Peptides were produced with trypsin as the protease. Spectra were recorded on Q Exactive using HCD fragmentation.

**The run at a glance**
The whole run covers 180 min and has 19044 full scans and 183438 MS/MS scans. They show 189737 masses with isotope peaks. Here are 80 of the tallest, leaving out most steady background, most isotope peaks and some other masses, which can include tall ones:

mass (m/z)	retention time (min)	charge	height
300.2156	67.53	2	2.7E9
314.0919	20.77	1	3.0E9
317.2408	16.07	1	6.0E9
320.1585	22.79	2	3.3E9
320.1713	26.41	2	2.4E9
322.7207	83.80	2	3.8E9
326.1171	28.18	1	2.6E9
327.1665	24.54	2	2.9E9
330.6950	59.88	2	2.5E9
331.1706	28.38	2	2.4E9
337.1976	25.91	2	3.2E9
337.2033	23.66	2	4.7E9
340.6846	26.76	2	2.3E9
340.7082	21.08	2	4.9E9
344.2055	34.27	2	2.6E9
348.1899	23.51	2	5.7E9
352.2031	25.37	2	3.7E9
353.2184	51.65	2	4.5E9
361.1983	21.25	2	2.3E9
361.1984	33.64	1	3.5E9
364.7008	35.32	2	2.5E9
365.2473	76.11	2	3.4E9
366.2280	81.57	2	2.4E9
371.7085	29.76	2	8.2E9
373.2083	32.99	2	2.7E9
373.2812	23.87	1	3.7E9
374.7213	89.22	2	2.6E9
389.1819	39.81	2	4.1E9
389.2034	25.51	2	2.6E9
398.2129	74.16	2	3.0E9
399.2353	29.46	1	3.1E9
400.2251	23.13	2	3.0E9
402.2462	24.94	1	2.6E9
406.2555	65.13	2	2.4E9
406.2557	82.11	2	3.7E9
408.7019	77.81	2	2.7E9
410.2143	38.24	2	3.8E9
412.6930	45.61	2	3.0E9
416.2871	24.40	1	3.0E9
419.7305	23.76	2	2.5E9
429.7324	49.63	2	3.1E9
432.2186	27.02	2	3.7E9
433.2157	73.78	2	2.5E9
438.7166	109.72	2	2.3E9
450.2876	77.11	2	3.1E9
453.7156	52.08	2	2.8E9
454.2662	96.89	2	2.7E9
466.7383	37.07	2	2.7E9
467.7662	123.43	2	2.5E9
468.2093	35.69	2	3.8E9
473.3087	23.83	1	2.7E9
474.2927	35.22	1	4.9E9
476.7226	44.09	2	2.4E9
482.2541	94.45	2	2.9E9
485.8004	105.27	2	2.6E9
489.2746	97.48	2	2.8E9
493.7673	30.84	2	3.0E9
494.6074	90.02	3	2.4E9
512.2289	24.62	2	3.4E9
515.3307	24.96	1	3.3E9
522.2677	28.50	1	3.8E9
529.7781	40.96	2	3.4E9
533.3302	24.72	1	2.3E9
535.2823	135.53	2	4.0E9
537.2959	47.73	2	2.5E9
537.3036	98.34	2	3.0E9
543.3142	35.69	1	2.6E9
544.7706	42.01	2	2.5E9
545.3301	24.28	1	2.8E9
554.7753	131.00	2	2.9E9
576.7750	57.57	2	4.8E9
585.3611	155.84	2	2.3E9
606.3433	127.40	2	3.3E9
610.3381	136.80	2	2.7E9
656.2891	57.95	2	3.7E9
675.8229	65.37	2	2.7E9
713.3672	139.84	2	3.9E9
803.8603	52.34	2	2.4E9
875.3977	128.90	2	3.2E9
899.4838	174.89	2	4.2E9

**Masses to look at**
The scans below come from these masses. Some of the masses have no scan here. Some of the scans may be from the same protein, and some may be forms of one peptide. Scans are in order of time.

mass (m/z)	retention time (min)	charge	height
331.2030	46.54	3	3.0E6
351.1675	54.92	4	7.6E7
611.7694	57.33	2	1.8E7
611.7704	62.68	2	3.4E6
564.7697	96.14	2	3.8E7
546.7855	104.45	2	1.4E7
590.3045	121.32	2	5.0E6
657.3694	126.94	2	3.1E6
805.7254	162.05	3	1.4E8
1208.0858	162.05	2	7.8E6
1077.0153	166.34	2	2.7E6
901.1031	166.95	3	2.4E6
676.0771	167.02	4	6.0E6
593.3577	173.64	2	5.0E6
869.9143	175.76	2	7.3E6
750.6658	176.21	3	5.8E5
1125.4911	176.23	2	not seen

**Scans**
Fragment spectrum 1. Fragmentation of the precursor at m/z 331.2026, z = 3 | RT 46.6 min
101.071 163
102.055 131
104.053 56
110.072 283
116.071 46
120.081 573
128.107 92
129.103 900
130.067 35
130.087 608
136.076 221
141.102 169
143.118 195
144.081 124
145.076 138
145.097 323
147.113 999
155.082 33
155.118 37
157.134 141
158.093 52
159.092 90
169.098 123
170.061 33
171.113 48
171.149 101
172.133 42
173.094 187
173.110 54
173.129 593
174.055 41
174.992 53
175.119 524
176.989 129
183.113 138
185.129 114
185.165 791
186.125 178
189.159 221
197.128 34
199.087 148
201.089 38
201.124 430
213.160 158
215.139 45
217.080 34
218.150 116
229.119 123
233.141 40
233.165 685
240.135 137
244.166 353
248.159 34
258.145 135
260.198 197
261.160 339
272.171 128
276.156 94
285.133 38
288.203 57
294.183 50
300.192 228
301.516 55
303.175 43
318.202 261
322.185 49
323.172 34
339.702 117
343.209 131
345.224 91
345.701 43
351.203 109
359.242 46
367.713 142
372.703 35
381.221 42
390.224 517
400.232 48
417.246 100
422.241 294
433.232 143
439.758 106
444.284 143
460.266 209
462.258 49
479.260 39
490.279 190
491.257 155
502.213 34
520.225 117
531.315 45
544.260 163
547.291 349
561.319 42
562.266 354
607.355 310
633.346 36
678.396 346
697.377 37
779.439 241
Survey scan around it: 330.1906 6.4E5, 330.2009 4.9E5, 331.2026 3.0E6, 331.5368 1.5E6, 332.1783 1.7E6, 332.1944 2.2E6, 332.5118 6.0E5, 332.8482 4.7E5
Peptide call: LVTAK[+57.0215]AGFK (0.75)
From: Adenylosuccinate lyase (ADSL, P21265), if the peptide is right
Peak assignments: 120.08 (immonium F), 129.10 (y1-H2O), 130.09 (y1-NH3), 147.11 (y1), 185.17 (a2), 213.16 (b2), 294.18 (y2), 339.70 (y6^2), 351.20 (y3), 381.22 (y7-H2O^2), 390.22 (y7^2), 422.24 (y4), 439.76 (y8^2), 607.36 (y5), 678.40 (y6), 779.44 (y7)

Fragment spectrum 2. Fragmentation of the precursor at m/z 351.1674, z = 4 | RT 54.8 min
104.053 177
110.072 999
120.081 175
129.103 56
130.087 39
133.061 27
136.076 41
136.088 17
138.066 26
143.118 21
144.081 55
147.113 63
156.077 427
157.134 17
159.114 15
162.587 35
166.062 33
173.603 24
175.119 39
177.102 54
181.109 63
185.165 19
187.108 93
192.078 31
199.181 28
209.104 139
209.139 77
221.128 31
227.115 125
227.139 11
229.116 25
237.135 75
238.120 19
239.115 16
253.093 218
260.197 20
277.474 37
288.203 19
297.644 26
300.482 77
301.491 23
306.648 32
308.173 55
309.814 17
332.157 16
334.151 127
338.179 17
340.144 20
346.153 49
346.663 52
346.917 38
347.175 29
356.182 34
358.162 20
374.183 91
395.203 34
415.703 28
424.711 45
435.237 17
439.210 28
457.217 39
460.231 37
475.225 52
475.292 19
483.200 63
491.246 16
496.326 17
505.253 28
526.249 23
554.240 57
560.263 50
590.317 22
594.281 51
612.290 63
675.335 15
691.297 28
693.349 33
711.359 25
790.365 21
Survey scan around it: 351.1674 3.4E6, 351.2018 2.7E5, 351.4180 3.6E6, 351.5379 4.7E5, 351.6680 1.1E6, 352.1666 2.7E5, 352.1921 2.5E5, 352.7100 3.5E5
Peptide call: HDVMAHVHTFAH (0.99)
From: Adenylosuccinate lyase (ADSL, P21265)
Peak assignments: 104.05 (immonium M), 110.07 (immonium H), 120.08 (immonium F), 138.07 (y1-H2O), 156.08 (y1), 209.10 (y2-H2O), 209.14 (HV-CO internal), 227.12 (y2), 229.12 (y4-H2O^2), 237.14 (HV internal), 238.12 (y4^2), 239.12 (HT internal), 253.09 (b2), 297.64 (y5-H2O^2), 306.65 (y5^2), 308.17 (AHV internal), 309.81 (b8^3), 334.15 (b3-H2O), 340.14 (MAH internal), 346.15 (b6^2), 346.66 (precursor-H2O^4), 346.92 (precursor-H2O^4 isotope), 347.18 (y6-H2O^2), 356.18 (y6^2), 374.18 (y3), 415.70 (y7-H2O^2), 424.71 (y7^2), 439.21 (VMAH internal), 457.22 (y4-H2O), 460.23 (y8^2), 475.23 (y4), 483.20 (b4), 554.24 (b5), 594.28 (y5-H2O), 612.29 (y5), 691.30 (b6), 693.35 (y6-H2O), 711.36 (y6), 790.37 (b7)

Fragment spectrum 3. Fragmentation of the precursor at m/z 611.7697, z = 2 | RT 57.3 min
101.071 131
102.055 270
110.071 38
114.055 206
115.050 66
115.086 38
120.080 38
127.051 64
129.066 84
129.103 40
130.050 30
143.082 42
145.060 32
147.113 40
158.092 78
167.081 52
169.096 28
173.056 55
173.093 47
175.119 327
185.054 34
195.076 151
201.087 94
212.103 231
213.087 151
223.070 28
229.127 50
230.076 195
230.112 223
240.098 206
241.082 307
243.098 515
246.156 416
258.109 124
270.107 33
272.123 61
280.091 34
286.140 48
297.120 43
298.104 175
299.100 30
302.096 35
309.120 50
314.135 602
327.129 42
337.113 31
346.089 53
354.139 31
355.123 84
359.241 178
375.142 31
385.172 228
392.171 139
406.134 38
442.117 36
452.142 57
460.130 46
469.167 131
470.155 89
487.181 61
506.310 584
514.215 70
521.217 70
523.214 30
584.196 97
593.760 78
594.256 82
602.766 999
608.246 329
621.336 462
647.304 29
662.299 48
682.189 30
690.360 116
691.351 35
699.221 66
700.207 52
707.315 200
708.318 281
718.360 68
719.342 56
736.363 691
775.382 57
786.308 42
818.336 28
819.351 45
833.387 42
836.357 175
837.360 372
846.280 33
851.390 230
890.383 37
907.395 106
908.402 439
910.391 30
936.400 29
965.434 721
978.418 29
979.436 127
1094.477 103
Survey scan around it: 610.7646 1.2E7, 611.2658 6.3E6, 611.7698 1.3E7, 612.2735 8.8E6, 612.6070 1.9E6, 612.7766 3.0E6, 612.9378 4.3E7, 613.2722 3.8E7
Peptide call: QEGGDN[+0.9840]DFIAR (0.99)
From: Adenylosuccinate lyase (ADSL, P21265)
Peak assignments: 101.07 (a1), 102.06 (immonium E), 115.05 (GG internal), 120.08 (immonium F), 145.06 (GD-CO internal), 158.09 (y1-NH3), 173.06 (GD internal), 175.12 (y1), 229.13 (y2-NH3), 230.08 (GGD internal), 230.11 (a2), 240.10 (b2-H2O), 241.08 (b2-NH3), 246.16 (y2), 258.11 (b2), 297.12 (b3-H2O), 298.10 (b3-NH3), 346.09 (DN[+0.9840]D internal), 354.14 (b4-H2O), 355.12 (b4-NH3), 359.24 (y3), 469.17 (b5-H2O), 470.16 (b5-NH3), 487.18 (b5), 506.31 (y4), 584.20 (b6-H2O), 602.77 (precursor-H2O^2), 621.34 (y5), 699.22 (b7-H2O), 700.21 (b7-NH3), 719.34 (y6-NH3), 736.36 (y6), 833.39 (y7-H2O), 851.39 (y7), 965.43 (y9), 1094.48 (y10)

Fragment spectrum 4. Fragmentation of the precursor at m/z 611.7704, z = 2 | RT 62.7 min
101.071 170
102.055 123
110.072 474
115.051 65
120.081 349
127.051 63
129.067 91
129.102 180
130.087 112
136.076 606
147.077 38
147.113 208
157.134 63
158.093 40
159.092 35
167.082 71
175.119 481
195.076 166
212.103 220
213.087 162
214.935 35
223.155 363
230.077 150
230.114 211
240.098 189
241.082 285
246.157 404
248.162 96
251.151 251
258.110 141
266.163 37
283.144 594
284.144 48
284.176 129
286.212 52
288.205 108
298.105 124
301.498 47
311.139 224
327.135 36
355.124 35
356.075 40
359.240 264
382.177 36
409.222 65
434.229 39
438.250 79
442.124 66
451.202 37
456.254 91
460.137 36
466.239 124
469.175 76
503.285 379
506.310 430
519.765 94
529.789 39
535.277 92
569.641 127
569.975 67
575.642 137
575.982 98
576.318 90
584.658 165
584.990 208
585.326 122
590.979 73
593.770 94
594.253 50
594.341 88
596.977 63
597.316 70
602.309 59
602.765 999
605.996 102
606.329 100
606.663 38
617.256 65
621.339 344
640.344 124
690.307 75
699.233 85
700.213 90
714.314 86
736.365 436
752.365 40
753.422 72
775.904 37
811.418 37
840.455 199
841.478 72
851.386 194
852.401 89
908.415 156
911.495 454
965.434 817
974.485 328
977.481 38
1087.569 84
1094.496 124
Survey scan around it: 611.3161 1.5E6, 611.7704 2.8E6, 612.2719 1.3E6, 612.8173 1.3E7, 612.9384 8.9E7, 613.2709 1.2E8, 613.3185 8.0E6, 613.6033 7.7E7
Same precursor as scan 3, but 5 min later. Shared peaks include that scan's y1, y2, y3, y4, y5, y6, y7 and y9.
Peptide call: QEGGDN[+0.9840]DFIAR (0.99)
From: Adenylosuccinate lyase (ADSL, P21265)
Peak assignments: 101.07 (a1), 102.06 (immonium E), 115.05 (GG internal), 120.08 (immonium F), 158.09 (y1-NH3), 175.12 (y1), 230.08 (GGD internal), 230.11 (a2), 240.10 (b2-H2O), 241.08 (b2-NH3), 246.16 (y2), 258.11 (b2), 298.11 (b3-NH3), 355.12 (b4-NH3), 359.24 (y3), 469.18 (b5-H2O), 506.31 (y4), 602.77 (precursor-H2O^2), 621.34 (y5), 700.21 (b7-NH3), 736.37 (y6), 851.39 (y7), 908.42 (y8), 965.43 (y9)

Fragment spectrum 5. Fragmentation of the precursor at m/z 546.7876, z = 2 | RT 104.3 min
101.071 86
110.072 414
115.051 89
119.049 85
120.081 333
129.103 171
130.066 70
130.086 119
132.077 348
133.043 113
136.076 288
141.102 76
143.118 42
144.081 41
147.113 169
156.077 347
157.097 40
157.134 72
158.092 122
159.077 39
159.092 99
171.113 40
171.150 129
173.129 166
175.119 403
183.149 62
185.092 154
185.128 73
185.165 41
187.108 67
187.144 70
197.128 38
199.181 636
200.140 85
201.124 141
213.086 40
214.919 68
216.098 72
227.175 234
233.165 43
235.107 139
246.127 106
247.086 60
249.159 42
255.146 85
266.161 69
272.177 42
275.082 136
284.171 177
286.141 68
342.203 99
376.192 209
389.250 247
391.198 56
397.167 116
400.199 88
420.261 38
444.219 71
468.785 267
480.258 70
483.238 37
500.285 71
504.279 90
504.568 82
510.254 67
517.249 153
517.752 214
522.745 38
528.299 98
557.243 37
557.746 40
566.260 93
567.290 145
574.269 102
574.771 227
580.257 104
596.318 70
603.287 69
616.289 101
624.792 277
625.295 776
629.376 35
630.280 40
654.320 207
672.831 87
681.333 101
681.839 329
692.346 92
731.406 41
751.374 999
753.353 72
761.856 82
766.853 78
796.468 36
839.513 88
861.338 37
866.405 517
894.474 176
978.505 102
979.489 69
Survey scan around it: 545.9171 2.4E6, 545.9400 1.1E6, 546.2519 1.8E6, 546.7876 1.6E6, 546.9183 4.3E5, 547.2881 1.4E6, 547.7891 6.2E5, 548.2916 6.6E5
Peptide call: LLDPSSFTGR (0.99)
From: Adenylosuccinate lyase (ADSL, P21265)
Peak assignments: 120.08 (immonium F), 158.09 (y1-NH3), 175.12 (y1), 199.18 (a2), 227.18 (b2), 342.20 (b3), 376.19 (y7^2), 480.26 (y4), 567.29 (y5), 654.32 (y6), 751.37 (y7), 866.41 (y8), 979.49 (y9)

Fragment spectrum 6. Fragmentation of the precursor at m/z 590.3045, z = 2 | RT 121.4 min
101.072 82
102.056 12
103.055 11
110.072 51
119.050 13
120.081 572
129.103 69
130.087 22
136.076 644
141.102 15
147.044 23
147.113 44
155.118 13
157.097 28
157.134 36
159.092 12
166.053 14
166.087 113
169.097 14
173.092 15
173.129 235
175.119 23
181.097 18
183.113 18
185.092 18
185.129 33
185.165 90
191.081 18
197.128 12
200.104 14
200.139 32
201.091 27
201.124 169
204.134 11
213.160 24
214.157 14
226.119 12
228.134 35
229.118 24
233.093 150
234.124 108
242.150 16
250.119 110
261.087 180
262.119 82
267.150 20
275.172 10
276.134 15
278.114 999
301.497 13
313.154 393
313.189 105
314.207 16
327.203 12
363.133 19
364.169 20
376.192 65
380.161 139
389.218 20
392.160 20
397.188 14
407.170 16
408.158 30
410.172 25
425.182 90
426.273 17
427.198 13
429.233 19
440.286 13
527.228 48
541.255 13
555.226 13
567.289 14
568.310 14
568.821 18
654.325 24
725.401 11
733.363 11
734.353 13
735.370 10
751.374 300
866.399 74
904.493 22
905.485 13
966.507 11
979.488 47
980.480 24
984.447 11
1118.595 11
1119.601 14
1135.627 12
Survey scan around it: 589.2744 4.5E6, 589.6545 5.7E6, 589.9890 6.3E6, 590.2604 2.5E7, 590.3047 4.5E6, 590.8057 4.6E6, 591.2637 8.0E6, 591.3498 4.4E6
Against scan 5, this peptide measures about 87.03 Da heavier. Recurring here: that scan's y1, y5, y6, y7, y7^2, y8 and y9. Moved by the same mass: scan 5's b2 to 314.21 (b3 here), b3 to 429.23 (b4 here).
Peptide call: SLLDPSSFTGR (0.95)
From: Adenylosuccinate lyase (ADSL, P21265)
Peak assignments: 120.08 (immonium F), 173.13 (a2), 175.12 (y1), 183.11 (b2-H2O), 201.12 (b2), 314.21 (b3), 376.19 (y7^2), 429.23 (b4), 567.29 (y5), 654.33 (y6), 733.36 (y7-H2O), 734.35 (y7-NH3), 751.37 (y7), 866.40 (y8), 979.49 (y9)

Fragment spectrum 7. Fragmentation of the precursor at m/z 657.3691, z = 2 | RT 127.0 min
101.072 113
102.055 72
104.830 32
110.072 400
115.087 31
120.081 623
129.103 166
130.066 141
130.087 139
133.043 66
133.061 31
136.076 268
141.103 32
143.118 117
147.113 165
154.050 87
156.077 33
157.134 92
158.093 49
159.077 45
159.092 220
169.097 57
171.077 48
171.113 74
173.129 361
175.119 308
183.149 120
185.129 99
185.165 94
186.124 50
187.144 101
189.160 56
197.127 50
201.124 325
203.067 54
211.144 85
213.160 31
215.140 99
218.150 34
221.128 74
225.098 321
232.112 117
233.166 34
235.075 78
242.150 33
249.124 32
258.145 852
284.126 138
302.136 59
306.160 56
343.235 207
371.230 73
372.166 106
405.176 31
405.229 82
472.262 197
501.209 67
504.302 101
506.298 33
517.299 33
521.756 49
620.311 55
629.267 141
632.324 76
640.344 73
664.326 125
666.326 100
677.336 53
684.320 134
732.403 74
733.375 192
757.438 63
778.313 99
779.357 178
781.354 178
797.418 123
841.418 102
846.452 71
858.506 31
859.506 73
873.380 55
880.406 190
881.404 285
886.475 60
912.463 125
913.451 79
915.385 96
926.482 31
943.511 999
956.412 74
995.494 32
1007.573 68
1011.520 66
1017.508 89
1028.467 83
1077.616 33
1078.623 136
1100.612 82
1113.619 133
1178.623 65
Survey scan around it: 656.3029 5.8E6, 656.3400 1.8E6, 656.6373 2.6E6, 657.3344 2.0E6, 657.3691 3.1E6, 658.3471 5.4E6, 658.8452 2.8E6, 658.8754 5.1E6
Peptide call: SLGLPITDEQIK (0.99)
From: Adenylosuccinate lyase (ADSL, P21265)
Peak assignments: 101.07 (immonium Q), 102.06 (immonium E), 129.10 (y1-H2O), 130.09 (y1-NH3), 147.11 (y1), 173.13 (a2), 201.12 (b2), 258.15 (b3), 343.24 (a4), 371.23 (b4), 472.26 (y8^2), 517.30 (y4), 632.32 (y5), 684.32 (PITDEQ internal), 733.38 (y6), 846.45 (y7), 926.48 (b9), 943.51 (y8), 1113.62 (y10)

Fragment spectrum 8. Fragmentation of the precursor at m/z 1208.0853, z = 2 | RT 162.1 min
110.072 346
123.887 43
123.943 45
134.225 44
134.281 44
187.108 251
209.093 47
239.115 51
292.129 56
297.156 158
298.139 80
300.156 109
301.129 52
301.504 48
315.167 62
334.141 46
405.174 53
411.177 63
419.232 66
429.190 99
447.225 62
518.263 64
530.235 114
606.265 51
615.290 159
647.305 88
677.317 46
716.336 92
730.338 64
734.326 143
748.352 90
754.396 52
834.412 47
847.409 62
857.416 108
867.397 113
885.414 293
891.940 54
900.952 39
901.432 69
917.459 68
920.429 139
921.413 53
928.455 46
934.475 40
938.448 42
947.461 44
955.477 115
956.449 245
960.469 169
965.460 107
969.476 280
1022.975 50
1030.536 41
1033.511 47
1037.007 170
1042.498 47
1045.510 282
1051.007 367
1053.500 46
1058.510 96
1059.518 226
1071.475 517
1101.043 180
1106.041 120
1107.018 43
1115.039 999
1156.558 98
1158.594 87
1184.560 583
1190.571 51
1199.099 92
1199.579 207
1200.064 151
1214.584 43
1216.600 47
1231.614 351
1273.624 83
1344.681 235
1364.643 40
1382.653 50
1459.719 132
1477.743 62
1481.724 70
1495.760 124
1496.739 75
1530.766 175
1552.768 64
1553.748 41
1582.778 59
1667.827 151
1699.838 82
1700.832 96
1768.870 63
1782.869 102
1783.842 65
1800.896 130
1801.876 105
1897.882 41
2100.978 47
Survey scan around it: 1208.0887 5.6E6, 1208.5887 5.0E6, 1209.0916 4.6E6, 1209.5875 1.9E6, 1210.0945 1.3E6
Peptide call: LADFAETHADLPTLGFTHYQPA (0.99)
From: Adenylosuccinate lyase (ADSL, P21265)
Peak assignments: 110.07 (immonium H), 187.11 (y2), 239.12 (TH internal), 292.13 (YQ internal), 297.16 (y3-H2O), 298.14 (y3-NH3), 300.16 (b3), 301.13 (HY internal), 315.17 (y3), 334.14 (ADF internal), 419.23 (a4), 429.19 (HYQ internal), 447.23 (b4), 518.26 (b5), 530.24 (THYQ internal), 615.29 (y5), 647.31 (b6), 716.34 (y6), 730.34 (b7-H2O), 748.35 (b7), 834.41 (y15^2), 857.42 (a8), 867.40 (b8-H2O), 885.41 (b8), 891.94 (b17-H2O^2), 900.95 (b17^2), 920.43 (y8), 928.46 (a9), 938.45 (b9-H2O), 956.45 (b9), 960.47 (b18-H2O^2), 969.48 (b18^2), 1033.51 (y9), 1051.01 (b19^2), 1058.51 (y19^2), 1071.48 (b10), 1106.04 (b20-H2O^2), 1107.02 (y20-H2O^2), 1115.04 (b20^2), 1156.56 (a11), 1184.56 (b11), 1199.58 (precursor-NH3^2), 1214.58 (y11-NH3), 1231.61 (y11), 1364.64 (b13-H2O), 1382.65 (b13), 1459.72 (y13), 1477.74 (b14-H2O), 1495.76 (b14), 1530.77 (y14), 1552.77 (b15), 1667.83 (y15), 1699.84 (b16), 1700.83 (b16 isotope), 1768.87 (y16), 1782.87 (b17-H2O), 1800.90 (b17)

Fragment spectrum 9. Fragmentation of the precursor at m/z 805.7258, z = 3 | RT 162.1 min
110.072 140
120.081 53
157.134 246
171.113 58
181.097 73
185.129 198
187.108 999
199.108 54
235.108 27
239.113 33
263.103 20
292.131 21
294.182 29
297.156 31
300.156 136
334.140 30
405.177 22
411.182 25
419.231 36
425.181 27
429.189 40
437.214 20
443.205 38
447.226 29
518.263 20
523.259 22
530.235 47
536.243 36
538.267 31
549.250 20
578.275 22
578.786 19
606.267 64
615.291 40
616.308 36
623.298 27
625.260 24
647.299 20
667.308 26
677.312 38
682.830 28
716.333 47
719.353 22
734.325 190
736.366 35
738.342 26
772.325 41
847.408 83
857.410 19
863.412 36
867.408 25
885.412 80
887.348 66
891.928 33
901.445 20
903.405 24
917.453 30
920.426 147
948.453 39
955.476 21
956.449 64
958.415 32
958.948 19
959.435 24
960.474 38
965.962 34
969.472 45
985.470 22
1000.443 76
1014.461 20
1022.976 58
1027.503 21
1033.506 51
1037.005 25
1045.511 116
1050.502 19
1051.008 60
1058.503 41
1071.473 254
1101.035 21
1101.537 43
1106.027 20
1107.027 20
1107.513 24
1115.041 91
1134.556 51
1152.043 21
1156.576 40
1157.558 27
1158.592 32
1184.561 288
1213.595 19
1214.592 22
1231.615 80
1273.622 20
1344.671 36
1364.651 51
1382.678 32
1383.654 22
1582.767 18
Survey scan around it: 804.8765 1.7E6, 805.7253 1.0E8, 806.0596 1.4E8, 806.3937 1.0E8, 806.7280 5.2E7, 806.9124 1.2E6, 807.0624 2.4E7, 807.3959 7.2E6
The same neutral mass as scan 8, at another charge and at about the same time. The peaks in common include that scan's b20^2, y2, y5, y6, y8, y9, y11 and y19^2.
Peptide call: LADFAETHADLPTLGFTHYQPA (0.99)
From: Adenylosuccinate lyase (ADSL, P21265)
Peak assignments: 110.07 (immonium H), 120.08 (immonium F), 157.13 (a2), 171.11 (LG internal), 181.10 (PT-H2O internal), 185.13 (b2), 187.11 (y2), 199.11 (PT internal), 235.11 (DF-CO internal), 239.11 (TH internal), 263.10 (DF internal), 292.13 (YQ internal), 297.16 (y3-H2O), 300.16 (b3), 334.14 (ADF internal), 405.18 (ADFA internal), 419.23 (a4), 425.18 (THAD internal), 429.19 (HYQ internal), 437.21 (HADL internal), 443.21 (b8^2), 447.23 (b4), 518.26 (b5), 530.24 (THYQ internal), 536.24 (b10^2), 549.25 (FTHY internal), 615.29 (y5), 616.31 (y11^2), 647.30 (b6), 682.83 (b13-H2O^2), 716.33 (y6), 863.41 (y7), 867.41 (b8-H2O), 885.41 (b8), 891.93 (b17-H2O^2), 903.41 (y8-NH3), 920.43 (y8), 956.45 (b9), 960.47 (b18-H2O^2), 969.47 (b18^2), 1033.51 (y9), 1051.01 (b19^2), 1058.50 (y19^2), 1071.47 (b10), 1106.03 (b20-H2O^2), 1107.03 (y20-H2O^2), 1107.51 (y20-NH3^2), 1115.04 (b20^2), 1134.56 (y10), 1184.56 (b11), 1213.60 (y11-H2O), 1214.59 (y11-NH3), 1231.62 (y11), 1344.67 (y12), 1364.65 (b13-H2O), 1382.68 (b13)

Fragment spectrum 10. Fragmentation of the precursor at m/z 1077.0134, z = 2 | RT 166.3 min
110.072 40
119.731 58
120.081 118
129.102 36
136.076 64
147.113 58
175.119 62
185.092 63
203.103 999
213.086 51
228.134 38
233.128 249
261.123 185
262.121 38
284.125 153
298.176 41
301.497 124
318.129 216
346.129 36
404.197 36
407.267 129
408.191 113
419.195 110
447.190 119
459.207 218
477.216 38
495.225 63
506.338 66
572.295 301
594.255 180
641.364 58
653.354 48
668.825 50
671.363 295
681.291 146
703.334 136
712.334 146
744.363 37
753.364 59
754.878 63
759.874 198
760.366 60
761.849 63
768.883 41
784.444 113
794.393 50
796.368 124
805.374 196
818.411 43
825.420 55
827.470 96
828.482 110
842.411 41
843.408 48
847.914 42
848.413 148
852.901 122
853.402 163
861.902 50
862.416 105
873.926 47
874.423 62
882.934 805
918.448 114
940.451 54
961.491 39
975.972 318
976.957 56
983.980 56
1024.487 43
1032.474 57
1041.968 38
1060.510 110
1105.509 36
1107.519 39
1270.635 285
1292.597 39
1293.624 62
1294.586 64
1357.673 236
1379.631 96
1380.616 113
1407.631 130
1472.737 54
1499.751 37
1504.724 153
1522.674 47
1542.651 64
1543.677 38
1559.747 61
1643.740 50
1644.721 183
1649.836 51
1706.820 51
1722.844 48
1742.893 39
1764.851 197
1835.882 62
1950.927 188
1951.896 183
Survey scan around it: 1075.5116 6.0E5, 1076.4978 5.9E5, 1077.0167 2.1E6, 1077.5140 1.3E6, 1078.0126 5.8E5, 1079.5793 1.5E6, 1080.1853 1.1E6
Peptide call: ADPYFSPIHEHLDSLLDPS (0.99)
From: Adenylosuccinate lyase (ADSL, P21265)
Peak assignments: 110.07 (immonium H), 120.08 (immonium F), 136.08 (immonium Y), 185.09 (y2-H2O), 203.10 (y2), 284.13 (b3), 298.18 (SPI internal), 318.13 (y3), 408.19 (PYF internal), 419.20 (a4), 447.19 (b4), 495.23 (PYFS internal), 594.26 (b5), 681.29 (b6), 761.85 (b13^2), 796.37 (b14-H2O^2), 805.37 (b14^2), 852.90 (b15-H2O^2), 853.40 (b15-H2O^2 isotope), 861.90 (b15^2), 918.45 (b16^2), 975.97 (b17^2), 983.98 (y17^2), 1024.49 (b18^2), 1032.47 (y18-H2O^2), 1107.52 (y10-H2O), 1294.59 (b11), 1357.67 (y12-H2O), 1472.74 (y13), 1522.67 (b13), 1559.75 (y14), 1706.82 (y15), 1722.84 (b15), 1835.88 (b16), 1950.93 (b17)

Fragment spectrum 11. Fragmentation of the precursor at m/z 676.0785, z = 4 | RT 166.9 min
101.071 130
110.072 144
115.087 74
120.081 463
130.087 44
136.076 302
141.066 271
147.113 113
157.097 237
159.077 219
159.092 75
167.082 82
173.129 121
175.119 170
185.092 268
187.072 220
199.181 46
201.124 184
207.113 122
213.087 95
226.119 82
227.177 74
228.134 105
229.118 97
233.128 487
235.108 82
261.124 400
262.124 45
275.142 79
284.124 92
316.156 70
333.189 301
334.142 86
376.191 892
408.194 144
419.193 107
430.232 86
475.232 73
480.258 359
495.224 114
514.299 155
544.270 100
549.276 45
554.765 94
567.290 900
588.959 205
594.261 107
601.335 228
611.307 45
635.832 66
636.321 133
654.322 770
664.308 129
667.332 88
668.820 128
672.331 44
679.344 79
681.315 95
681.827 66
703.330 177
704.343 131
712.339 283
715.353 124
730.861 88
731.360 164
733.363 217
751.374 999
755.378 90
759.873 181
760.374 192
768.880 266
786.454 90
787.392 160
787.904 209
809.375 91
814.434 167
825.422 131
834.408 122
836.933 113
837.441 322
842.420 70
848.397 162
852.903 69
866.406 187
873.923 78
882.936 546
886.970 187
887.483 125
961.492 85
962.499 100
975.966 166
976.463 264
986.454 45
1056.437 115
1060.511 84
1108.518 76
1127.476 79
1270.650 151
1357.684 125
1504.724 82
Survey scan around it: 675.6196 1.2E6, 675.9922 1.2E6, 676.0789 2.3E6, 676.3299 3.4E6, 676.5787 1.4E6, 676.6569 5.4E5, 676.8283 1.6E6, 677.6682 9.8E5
Compared with scan 10, the neutral mass is about 548.27 Da heavier. Shared peaks include scan 10's b3, b5 and b17^2. Shifted by that mass: scan 10's y2 to 751.37 (y7 here), y3 to 866.41 (y8 here).
Peptide call: ADPYFSPIHEHLDSLLDPSSFTGR (0.99)
From: Adenylosuccinate lyase (ADSL, P21265)
Peak assignments: 110.07 (immonium H), 120.08 (immonium F), 136.08 (immonium Y), 157.10 (SP-CO internal), 159.08 (a2), 167.08 (SP-H2O internal), 173.13 (SL-CO internal), 175.12 (y1), 185.09 (SP internal), 187.07 (b2), 199.18 (LL-CO internal), 201.12 (SL internal), 207.11 (FS-CO internal), 213.09 (DP internal), 227.18 (LL internal), 229.12 (LD internal), 233.13 (PY-CO internal), 235.11 (FS internal), 261.12 (PY internal), 275.14 (y5-H2O^2), 284.12 (b3), 333.19 (y3), 376.19 (y7^2), 408.19 (PYF internal), 419.19 (PSSF internal), 480.26 (y4), 495.22 (PYFS internal), 549.28 (y5-H2O), 567.29 (y5), 594.26 (b5), 654.32 (y6), 704.34 (b12^2), 712.34 (b19^3), 733.36 (y7-H2O), 751.37 (y7), 848.40 (y8-H2O), 852.90 (b15-H2O^2), 866.41 (y8), 975.97 (b17^2), 976.46 (b17^2 isotope)

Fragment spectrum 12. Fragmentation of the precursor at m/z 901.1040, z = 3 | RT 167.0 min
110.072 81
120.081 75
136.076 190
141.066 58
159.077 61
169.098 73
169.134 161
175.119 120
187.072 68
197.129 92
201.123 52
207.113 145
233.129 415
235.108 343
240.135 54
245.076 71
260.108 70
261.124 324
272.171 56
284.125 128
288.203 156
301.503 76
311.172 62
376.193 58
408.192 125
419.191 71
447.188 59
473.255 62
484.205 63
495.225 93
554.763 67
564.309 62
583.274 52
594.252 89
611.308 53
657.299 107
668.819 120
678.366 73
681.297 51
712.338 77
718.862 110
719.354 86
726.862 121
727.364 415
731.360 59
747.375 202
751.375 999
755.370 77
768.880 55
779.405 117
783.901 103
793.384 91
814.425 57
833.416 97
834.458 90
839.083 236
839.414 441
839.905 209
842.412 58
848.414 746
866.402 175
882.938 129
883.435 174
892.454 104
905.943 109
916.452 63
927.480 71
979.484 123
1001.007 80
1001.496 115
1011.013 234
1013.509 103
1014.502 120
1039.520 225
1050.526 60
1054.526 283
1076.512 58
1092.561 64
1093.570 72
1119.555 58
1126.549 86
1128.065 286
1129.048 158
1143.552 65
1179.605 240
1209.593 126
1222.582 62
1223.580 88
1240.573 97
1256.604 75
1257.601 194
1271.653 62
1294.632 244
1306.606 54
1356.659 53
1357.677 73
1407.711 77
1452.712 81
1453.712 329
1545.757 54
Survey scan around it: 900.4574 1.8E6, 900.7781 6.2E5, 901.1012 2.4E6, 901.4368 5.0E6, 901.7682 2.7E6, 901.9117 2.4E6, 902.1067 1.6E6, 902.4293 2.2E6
The same neutral mass as scan 11, in a different charge state and at about the same time. The peaks in common include that scan's b2, b3, b5, y1, y7, y7^2 and y8.
Peptide call: ADPYFSPIHEHLDSLLDPSSFTGR (0.99)
From: Adenylosuccinate lyase (ADSL, P21265)
Peak assignments: 110.07 (immonium H), 120.08 (immonium F), 136.08 (immonium Y), 159.08 (a2), 175.12 (y1), 187.07 (b2), 284.13 (b3), 376.19 (y7^2), 408.19 (PYF internal), 419.19 (a4), 447.19 (b4), 495.23 (PYFS internal), 594.25 (b5), 751.38 (y7), 839.08 (y22^3), 839.41 (y22^3 isotope), 866.40 (y8), 905.94 (y16^2), 979.48 (y9), 1011.01 (y18^2), 1054.53 (y19^2), 1092.56 (y10), 1093.57 (y10 isotope), 1119.56 (y20-NH3^2), 1128.07 (y20^2), 1179.61 (y11), 1209.59 (y21^2), 1294.63 (y12), 1407.71 (y13)

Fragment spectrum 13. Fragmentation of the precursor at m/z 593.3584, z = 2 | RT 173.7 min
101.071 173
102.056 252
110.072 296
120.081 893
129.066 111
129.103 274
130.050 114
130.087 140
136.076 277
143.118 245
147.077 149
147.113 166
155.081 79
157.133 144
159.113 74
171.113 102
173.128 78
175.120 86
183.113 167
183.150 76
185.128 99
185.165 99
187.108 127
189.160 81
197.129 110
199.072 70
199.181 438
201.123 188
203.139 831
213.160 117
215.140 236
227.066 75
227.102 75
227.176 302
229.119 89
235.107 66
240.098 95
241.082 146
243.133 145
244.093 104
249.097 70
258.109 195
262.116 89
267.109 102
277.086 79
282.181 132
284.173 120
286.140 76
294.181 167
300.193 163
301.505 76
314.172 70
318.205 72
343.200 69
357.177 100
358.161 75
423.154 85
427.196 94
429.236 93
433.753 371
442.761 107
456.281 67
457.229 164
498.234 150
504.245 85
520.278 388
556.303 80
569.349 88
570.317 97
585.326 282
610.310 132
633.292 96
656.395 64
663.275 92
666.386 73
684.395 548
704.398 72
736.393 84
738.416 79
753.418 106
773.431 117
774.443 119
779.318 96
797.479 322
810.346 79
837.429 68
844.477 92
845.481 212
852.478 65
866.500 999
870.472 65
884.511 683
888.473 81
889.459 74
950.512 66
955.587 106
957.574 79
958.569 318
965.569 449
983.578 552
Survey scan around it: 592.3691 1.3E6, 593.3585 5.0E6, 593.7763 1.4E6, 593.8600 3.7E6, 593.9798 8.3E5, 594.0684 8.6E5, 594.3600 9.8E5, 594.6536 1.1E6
Peptide call: KVDIEVLSVLA (0.99)
From: Adenylosuccinate lyase (ADSL, P21265)
Peak assignments: 102.06 (immonium E), 185.13 (y2-H2O), 203.14 (y2), 282.18 (VLS-H2O internal), 300.19 (VLS internal), 343.20 (b3), 358.16 (DIE internal), 429.24 (EVLS internal), 433.75 (b8-H2O^2), 442.76 (b8^2), 456.28 (b4), 457.23 (VDIE internal), 585.33 (b5), 656.40 (a6), 666.39 (b6-H2O), 684.40 (b6), 797.48 (b7), 866.50 (b8-H2O), 884.51 (b8), 955.59 (a9), 965.57 (b9-H2O), 983.58 (b9)

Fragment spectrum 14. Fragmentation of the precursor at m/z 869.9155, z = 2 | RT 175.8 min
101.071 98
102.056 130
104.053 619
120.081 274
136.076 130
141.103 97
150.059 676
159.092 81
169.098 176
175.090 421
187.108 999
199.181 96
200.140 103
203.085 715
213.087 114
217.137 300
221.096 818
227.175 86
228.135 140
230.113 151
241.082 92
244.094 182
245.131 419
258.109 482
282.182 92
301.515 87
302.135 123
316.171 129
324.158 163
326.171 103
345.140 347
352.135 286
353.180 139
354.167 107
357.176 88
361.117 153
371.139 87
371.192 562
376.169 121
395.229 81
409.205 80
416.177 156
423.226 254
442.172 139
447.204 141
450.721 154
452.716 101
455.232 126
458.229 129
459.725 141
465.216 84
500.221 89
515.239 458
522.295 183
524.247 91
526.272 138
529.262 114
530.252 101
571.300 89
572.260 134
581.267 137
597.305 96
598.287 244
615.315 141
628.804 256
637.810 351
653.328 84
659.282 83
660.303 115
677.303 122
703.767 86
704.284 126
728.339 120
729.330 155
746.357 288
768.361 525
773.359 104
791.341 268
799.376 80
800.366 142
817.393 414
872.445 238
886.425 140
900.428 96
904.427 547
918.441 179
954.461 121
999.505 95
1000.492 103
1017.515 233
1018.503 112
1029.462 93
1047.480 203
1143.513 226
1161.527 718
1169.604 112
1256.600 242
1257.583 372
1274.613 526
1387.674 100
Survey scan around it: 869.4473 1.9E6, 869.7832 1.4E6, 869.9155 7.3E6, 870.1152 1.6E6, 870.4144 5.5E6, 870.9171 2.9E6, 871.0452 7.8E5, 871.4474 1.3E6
Peptide call: QELPFMATENIIMAM (0.99)
From: Adenylosuccinate lyase (ADSL, P21265)
Peak assignments: 101.07 (a1), 102.06 (immonium E), 104.05 (immonium M), 120.08 (immonium F), 150.06 (y1), 199.18 (II-CO internal), 200.14 (NI-CO internal), 203.09 (y2-H2O), 217.14 (IM-CO internal), 221.10 (y2), 227.18 (II internal), 228.14 (NI internal), 230.11 (a2), 241.08 (b2-NH3), 244.09 (EN internal), 245.13 (IM internal), 258.11 (b2), 302.14 (ATE internal), 316.17 (IMA internal), 345.14 (TEN internal), 352.14 (y3), 353.18 (b3-H2O), 354.17 (b3-NH3), 357.18 (ENI internal), 371.19 (b3), 376.17 (PFM internal), 416.18 (ATEN internal), 447.20 (PFMA internal), 465.22 (y4), 597.31 (b5-H2O), 598.29 (b5-NH3), 615.32 (b5), 728.34 (b6-H2O), 729.33 (b6-NH3), 746.36 (b6), 799.38 (b7-H2O), 800.37 (b7-NH3), 817.39 (b7), 900.43 (b8-H2O), 904.43 (y8-H2O), 918.44 (b8), 1047.48 (b9), 1143.51 (b10-H2O), 1161.53 (b10), 1256.60 (b11-H2O), 1257.58 (b11-NH3), 1274.61 (b11)

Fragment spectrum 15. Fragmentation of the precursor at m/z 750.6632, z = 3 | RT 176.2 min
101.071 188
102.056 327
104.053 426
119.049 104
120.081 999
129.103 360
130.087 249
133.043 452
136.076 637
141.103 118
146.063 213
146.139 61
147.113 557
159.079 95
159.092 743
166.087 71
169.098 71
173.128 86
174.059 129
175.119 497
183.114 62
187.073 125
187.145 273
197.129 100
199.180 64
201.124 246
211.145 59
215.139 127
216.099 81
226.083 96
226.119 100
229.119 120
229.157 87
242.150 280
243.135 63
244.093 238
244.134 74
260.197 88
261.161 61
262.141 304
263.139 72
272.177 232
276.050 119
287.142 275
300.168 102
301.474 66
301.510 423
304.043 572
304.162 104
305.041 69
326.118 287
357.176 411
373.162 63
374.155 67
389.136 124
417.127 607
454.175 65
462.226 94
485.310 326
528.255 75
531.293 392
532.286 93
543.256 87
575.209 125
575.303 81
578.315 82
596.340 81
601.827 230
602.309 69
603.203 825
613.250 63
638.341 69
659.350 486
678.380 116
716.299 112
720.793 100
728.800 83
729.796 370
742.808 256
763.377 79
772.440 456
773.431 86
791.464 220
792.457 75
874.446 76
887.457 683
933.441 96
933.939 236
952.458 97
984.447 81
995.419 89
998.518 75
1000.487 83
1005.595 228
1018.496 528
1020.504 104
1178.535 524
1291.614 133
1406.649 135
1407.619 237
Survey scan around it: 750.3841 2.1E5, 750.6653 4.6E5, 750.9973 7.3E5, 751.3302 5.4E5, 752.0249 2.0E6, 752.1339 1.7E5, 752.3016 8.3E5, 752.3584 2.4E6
Peptide call: C[+39.9949]C[+57.0215]LWIQDLC[+57.0215]MDLQNLER (0.90)
From: Adenylosuccinate lyase (ADSL, P21265)
Peak assignments: 101.07 (immonium Q), 102.06 (immonium E), 104.05 (immonium M), 133.04 (immonium C(cam)), 159.09 (immonium W), 175.12 (y1), 276.05 (a2), 304.04 (b2), 304.16 (y2), 357.18 (IQD internal), 389.14 (a3), 417.13 (b3), 531.29 (y4), 543.26 (WIQD internal), 575.21 (a4), 603.20 (b4), 659.35 (y5), 716.30 (b5), 772.44 (y6), 887.46 (y7), 1000.49 (y8-H2O), 1018.50 (y8), 1178.54 (y9), 1291.61 (y10), 1406.65 (y11)

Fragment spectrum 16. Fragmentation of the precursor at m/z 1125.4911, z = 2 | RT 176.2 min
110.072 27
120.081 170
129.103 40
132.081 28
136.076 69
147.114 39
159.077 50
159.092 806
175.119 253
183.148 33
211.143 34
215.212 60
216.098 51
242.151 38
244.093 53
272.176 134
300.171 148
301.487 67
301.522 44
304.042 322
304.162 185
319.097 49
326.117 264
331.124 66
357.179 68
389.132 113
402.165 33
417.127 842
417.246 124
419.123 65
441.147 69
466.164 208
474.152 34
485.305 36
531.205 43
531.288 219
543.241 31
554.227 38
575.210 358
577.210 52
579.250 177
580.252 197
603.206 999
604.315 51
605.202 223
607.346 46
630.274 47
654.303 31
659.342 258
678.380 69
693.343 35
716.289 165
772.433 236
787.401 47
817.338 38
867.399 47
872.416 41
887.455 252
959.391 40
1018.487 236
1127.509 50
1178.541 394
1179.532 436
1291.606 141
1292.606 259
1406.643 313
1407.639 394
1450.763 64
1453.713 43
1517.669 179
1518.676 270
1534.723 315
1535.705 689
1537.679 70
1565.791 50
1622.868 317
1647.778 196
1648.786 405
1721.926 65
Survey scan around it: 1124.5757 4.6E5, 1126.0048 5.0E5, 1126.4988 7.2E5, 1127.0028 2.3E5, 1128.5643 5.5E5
The same neutral mass as scan 15, at another charge and at about the same time. Recurring here: scan 15's y4, y5, y6, y7, y8, y9, y10 and y11.
Peptide call: C[+39.9949]C[+57.0215]LWIQDLC[+57.0215]MDLQNLER (0.90)
From: Adenylosuccinate lyase (ADSL, P21265)
Peak assignments: 159.09 (immonium W), 175.12 (y1), 216.10 (QD-CO internal), 242.15 (IQ internal), 244.09 (QD internal), 272.18 (LW-CO internal), 300.17 (LW internal), 304.04 (b2), 304.16 (y2), 357.18 (IQD internal), 389.13 (a3), 417.13 (b3), 417.25 (y3), 531.29 (y4), 575.21 (a4), 603.21 (b4), 659.34 (y5), 716.29 (b5), 772.43 (y6), 887.46 (y7), 959.39 (b7), 1018.49 (y8), 1178.54 (y9), 1291.61 (y10), 1406.64 (y11), 1407.64 (y11 isotope), 1517.67 (y12-NH3), 1518.68 (y12-NH3 isotope), 1534.72 (y12), 1647.78 (y13)

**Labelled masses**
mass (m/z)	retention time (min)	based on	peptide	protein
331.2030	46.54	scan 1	LVTAK[+57.0215]AGFK (uncertain)	ADSL, if the peptide is right
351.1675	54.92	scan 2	HDVMAHVHTFAH	ADSL
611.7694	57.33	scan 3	QEGGDN[+0.9840]DFIAR	ADSL
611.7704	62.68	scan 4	QEGGDN[+0.9840]DFIAR	ADSL
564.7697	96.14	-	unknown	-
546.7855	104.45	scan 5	LLDPSSFTGR	ADSL
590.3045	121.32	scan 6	SLLDPSSFTGR	ADSL
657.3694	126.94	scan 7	SLGLPITDEQIK	ADSL
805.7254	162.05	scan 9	LADFAETHADLPTLGFTHYQPA	ADSL
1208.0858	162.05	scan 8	LADFAETHADLPTLGFTHYQPA	ADSL
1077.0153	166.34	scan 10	ADPYFSPIHEHLDSLLDPS	ADSL
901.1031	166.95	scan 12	ADPYFSPIHEHLDSLLDPSSFTGR	ADSL
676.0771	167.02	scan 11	ADPYFSPIHEHLDSLLDPSSFTGR	ADSL
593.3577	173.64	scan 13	KVDIEVLSVLA	ADSL
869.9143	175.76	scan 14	QELPFMATENIIMAM	ADSL
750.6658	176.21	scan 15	C[+39.9949]C[+57.0215]LWIQDLC[+57.0215]MDLQNLER	ADSL
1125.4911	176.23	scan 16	C[+39.9949]C[+57.0215]LWIQDLC[+57.0215]MDLQNLER	ADSL

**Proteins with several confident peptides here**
- Scans 2, 3, 4, 5, 6, 7, 8, 9, 10, 11, 12, 13, 14, 15 and 16: 11 peptides of Adenylosuccinate lyase (ADSL, P21265). These scans cover residues 53-64, 87-98, 143-164, 173-189, 247-257, 376-390, 417-427 and 430-453 of its 485 residues. Scan 1 may belong here too.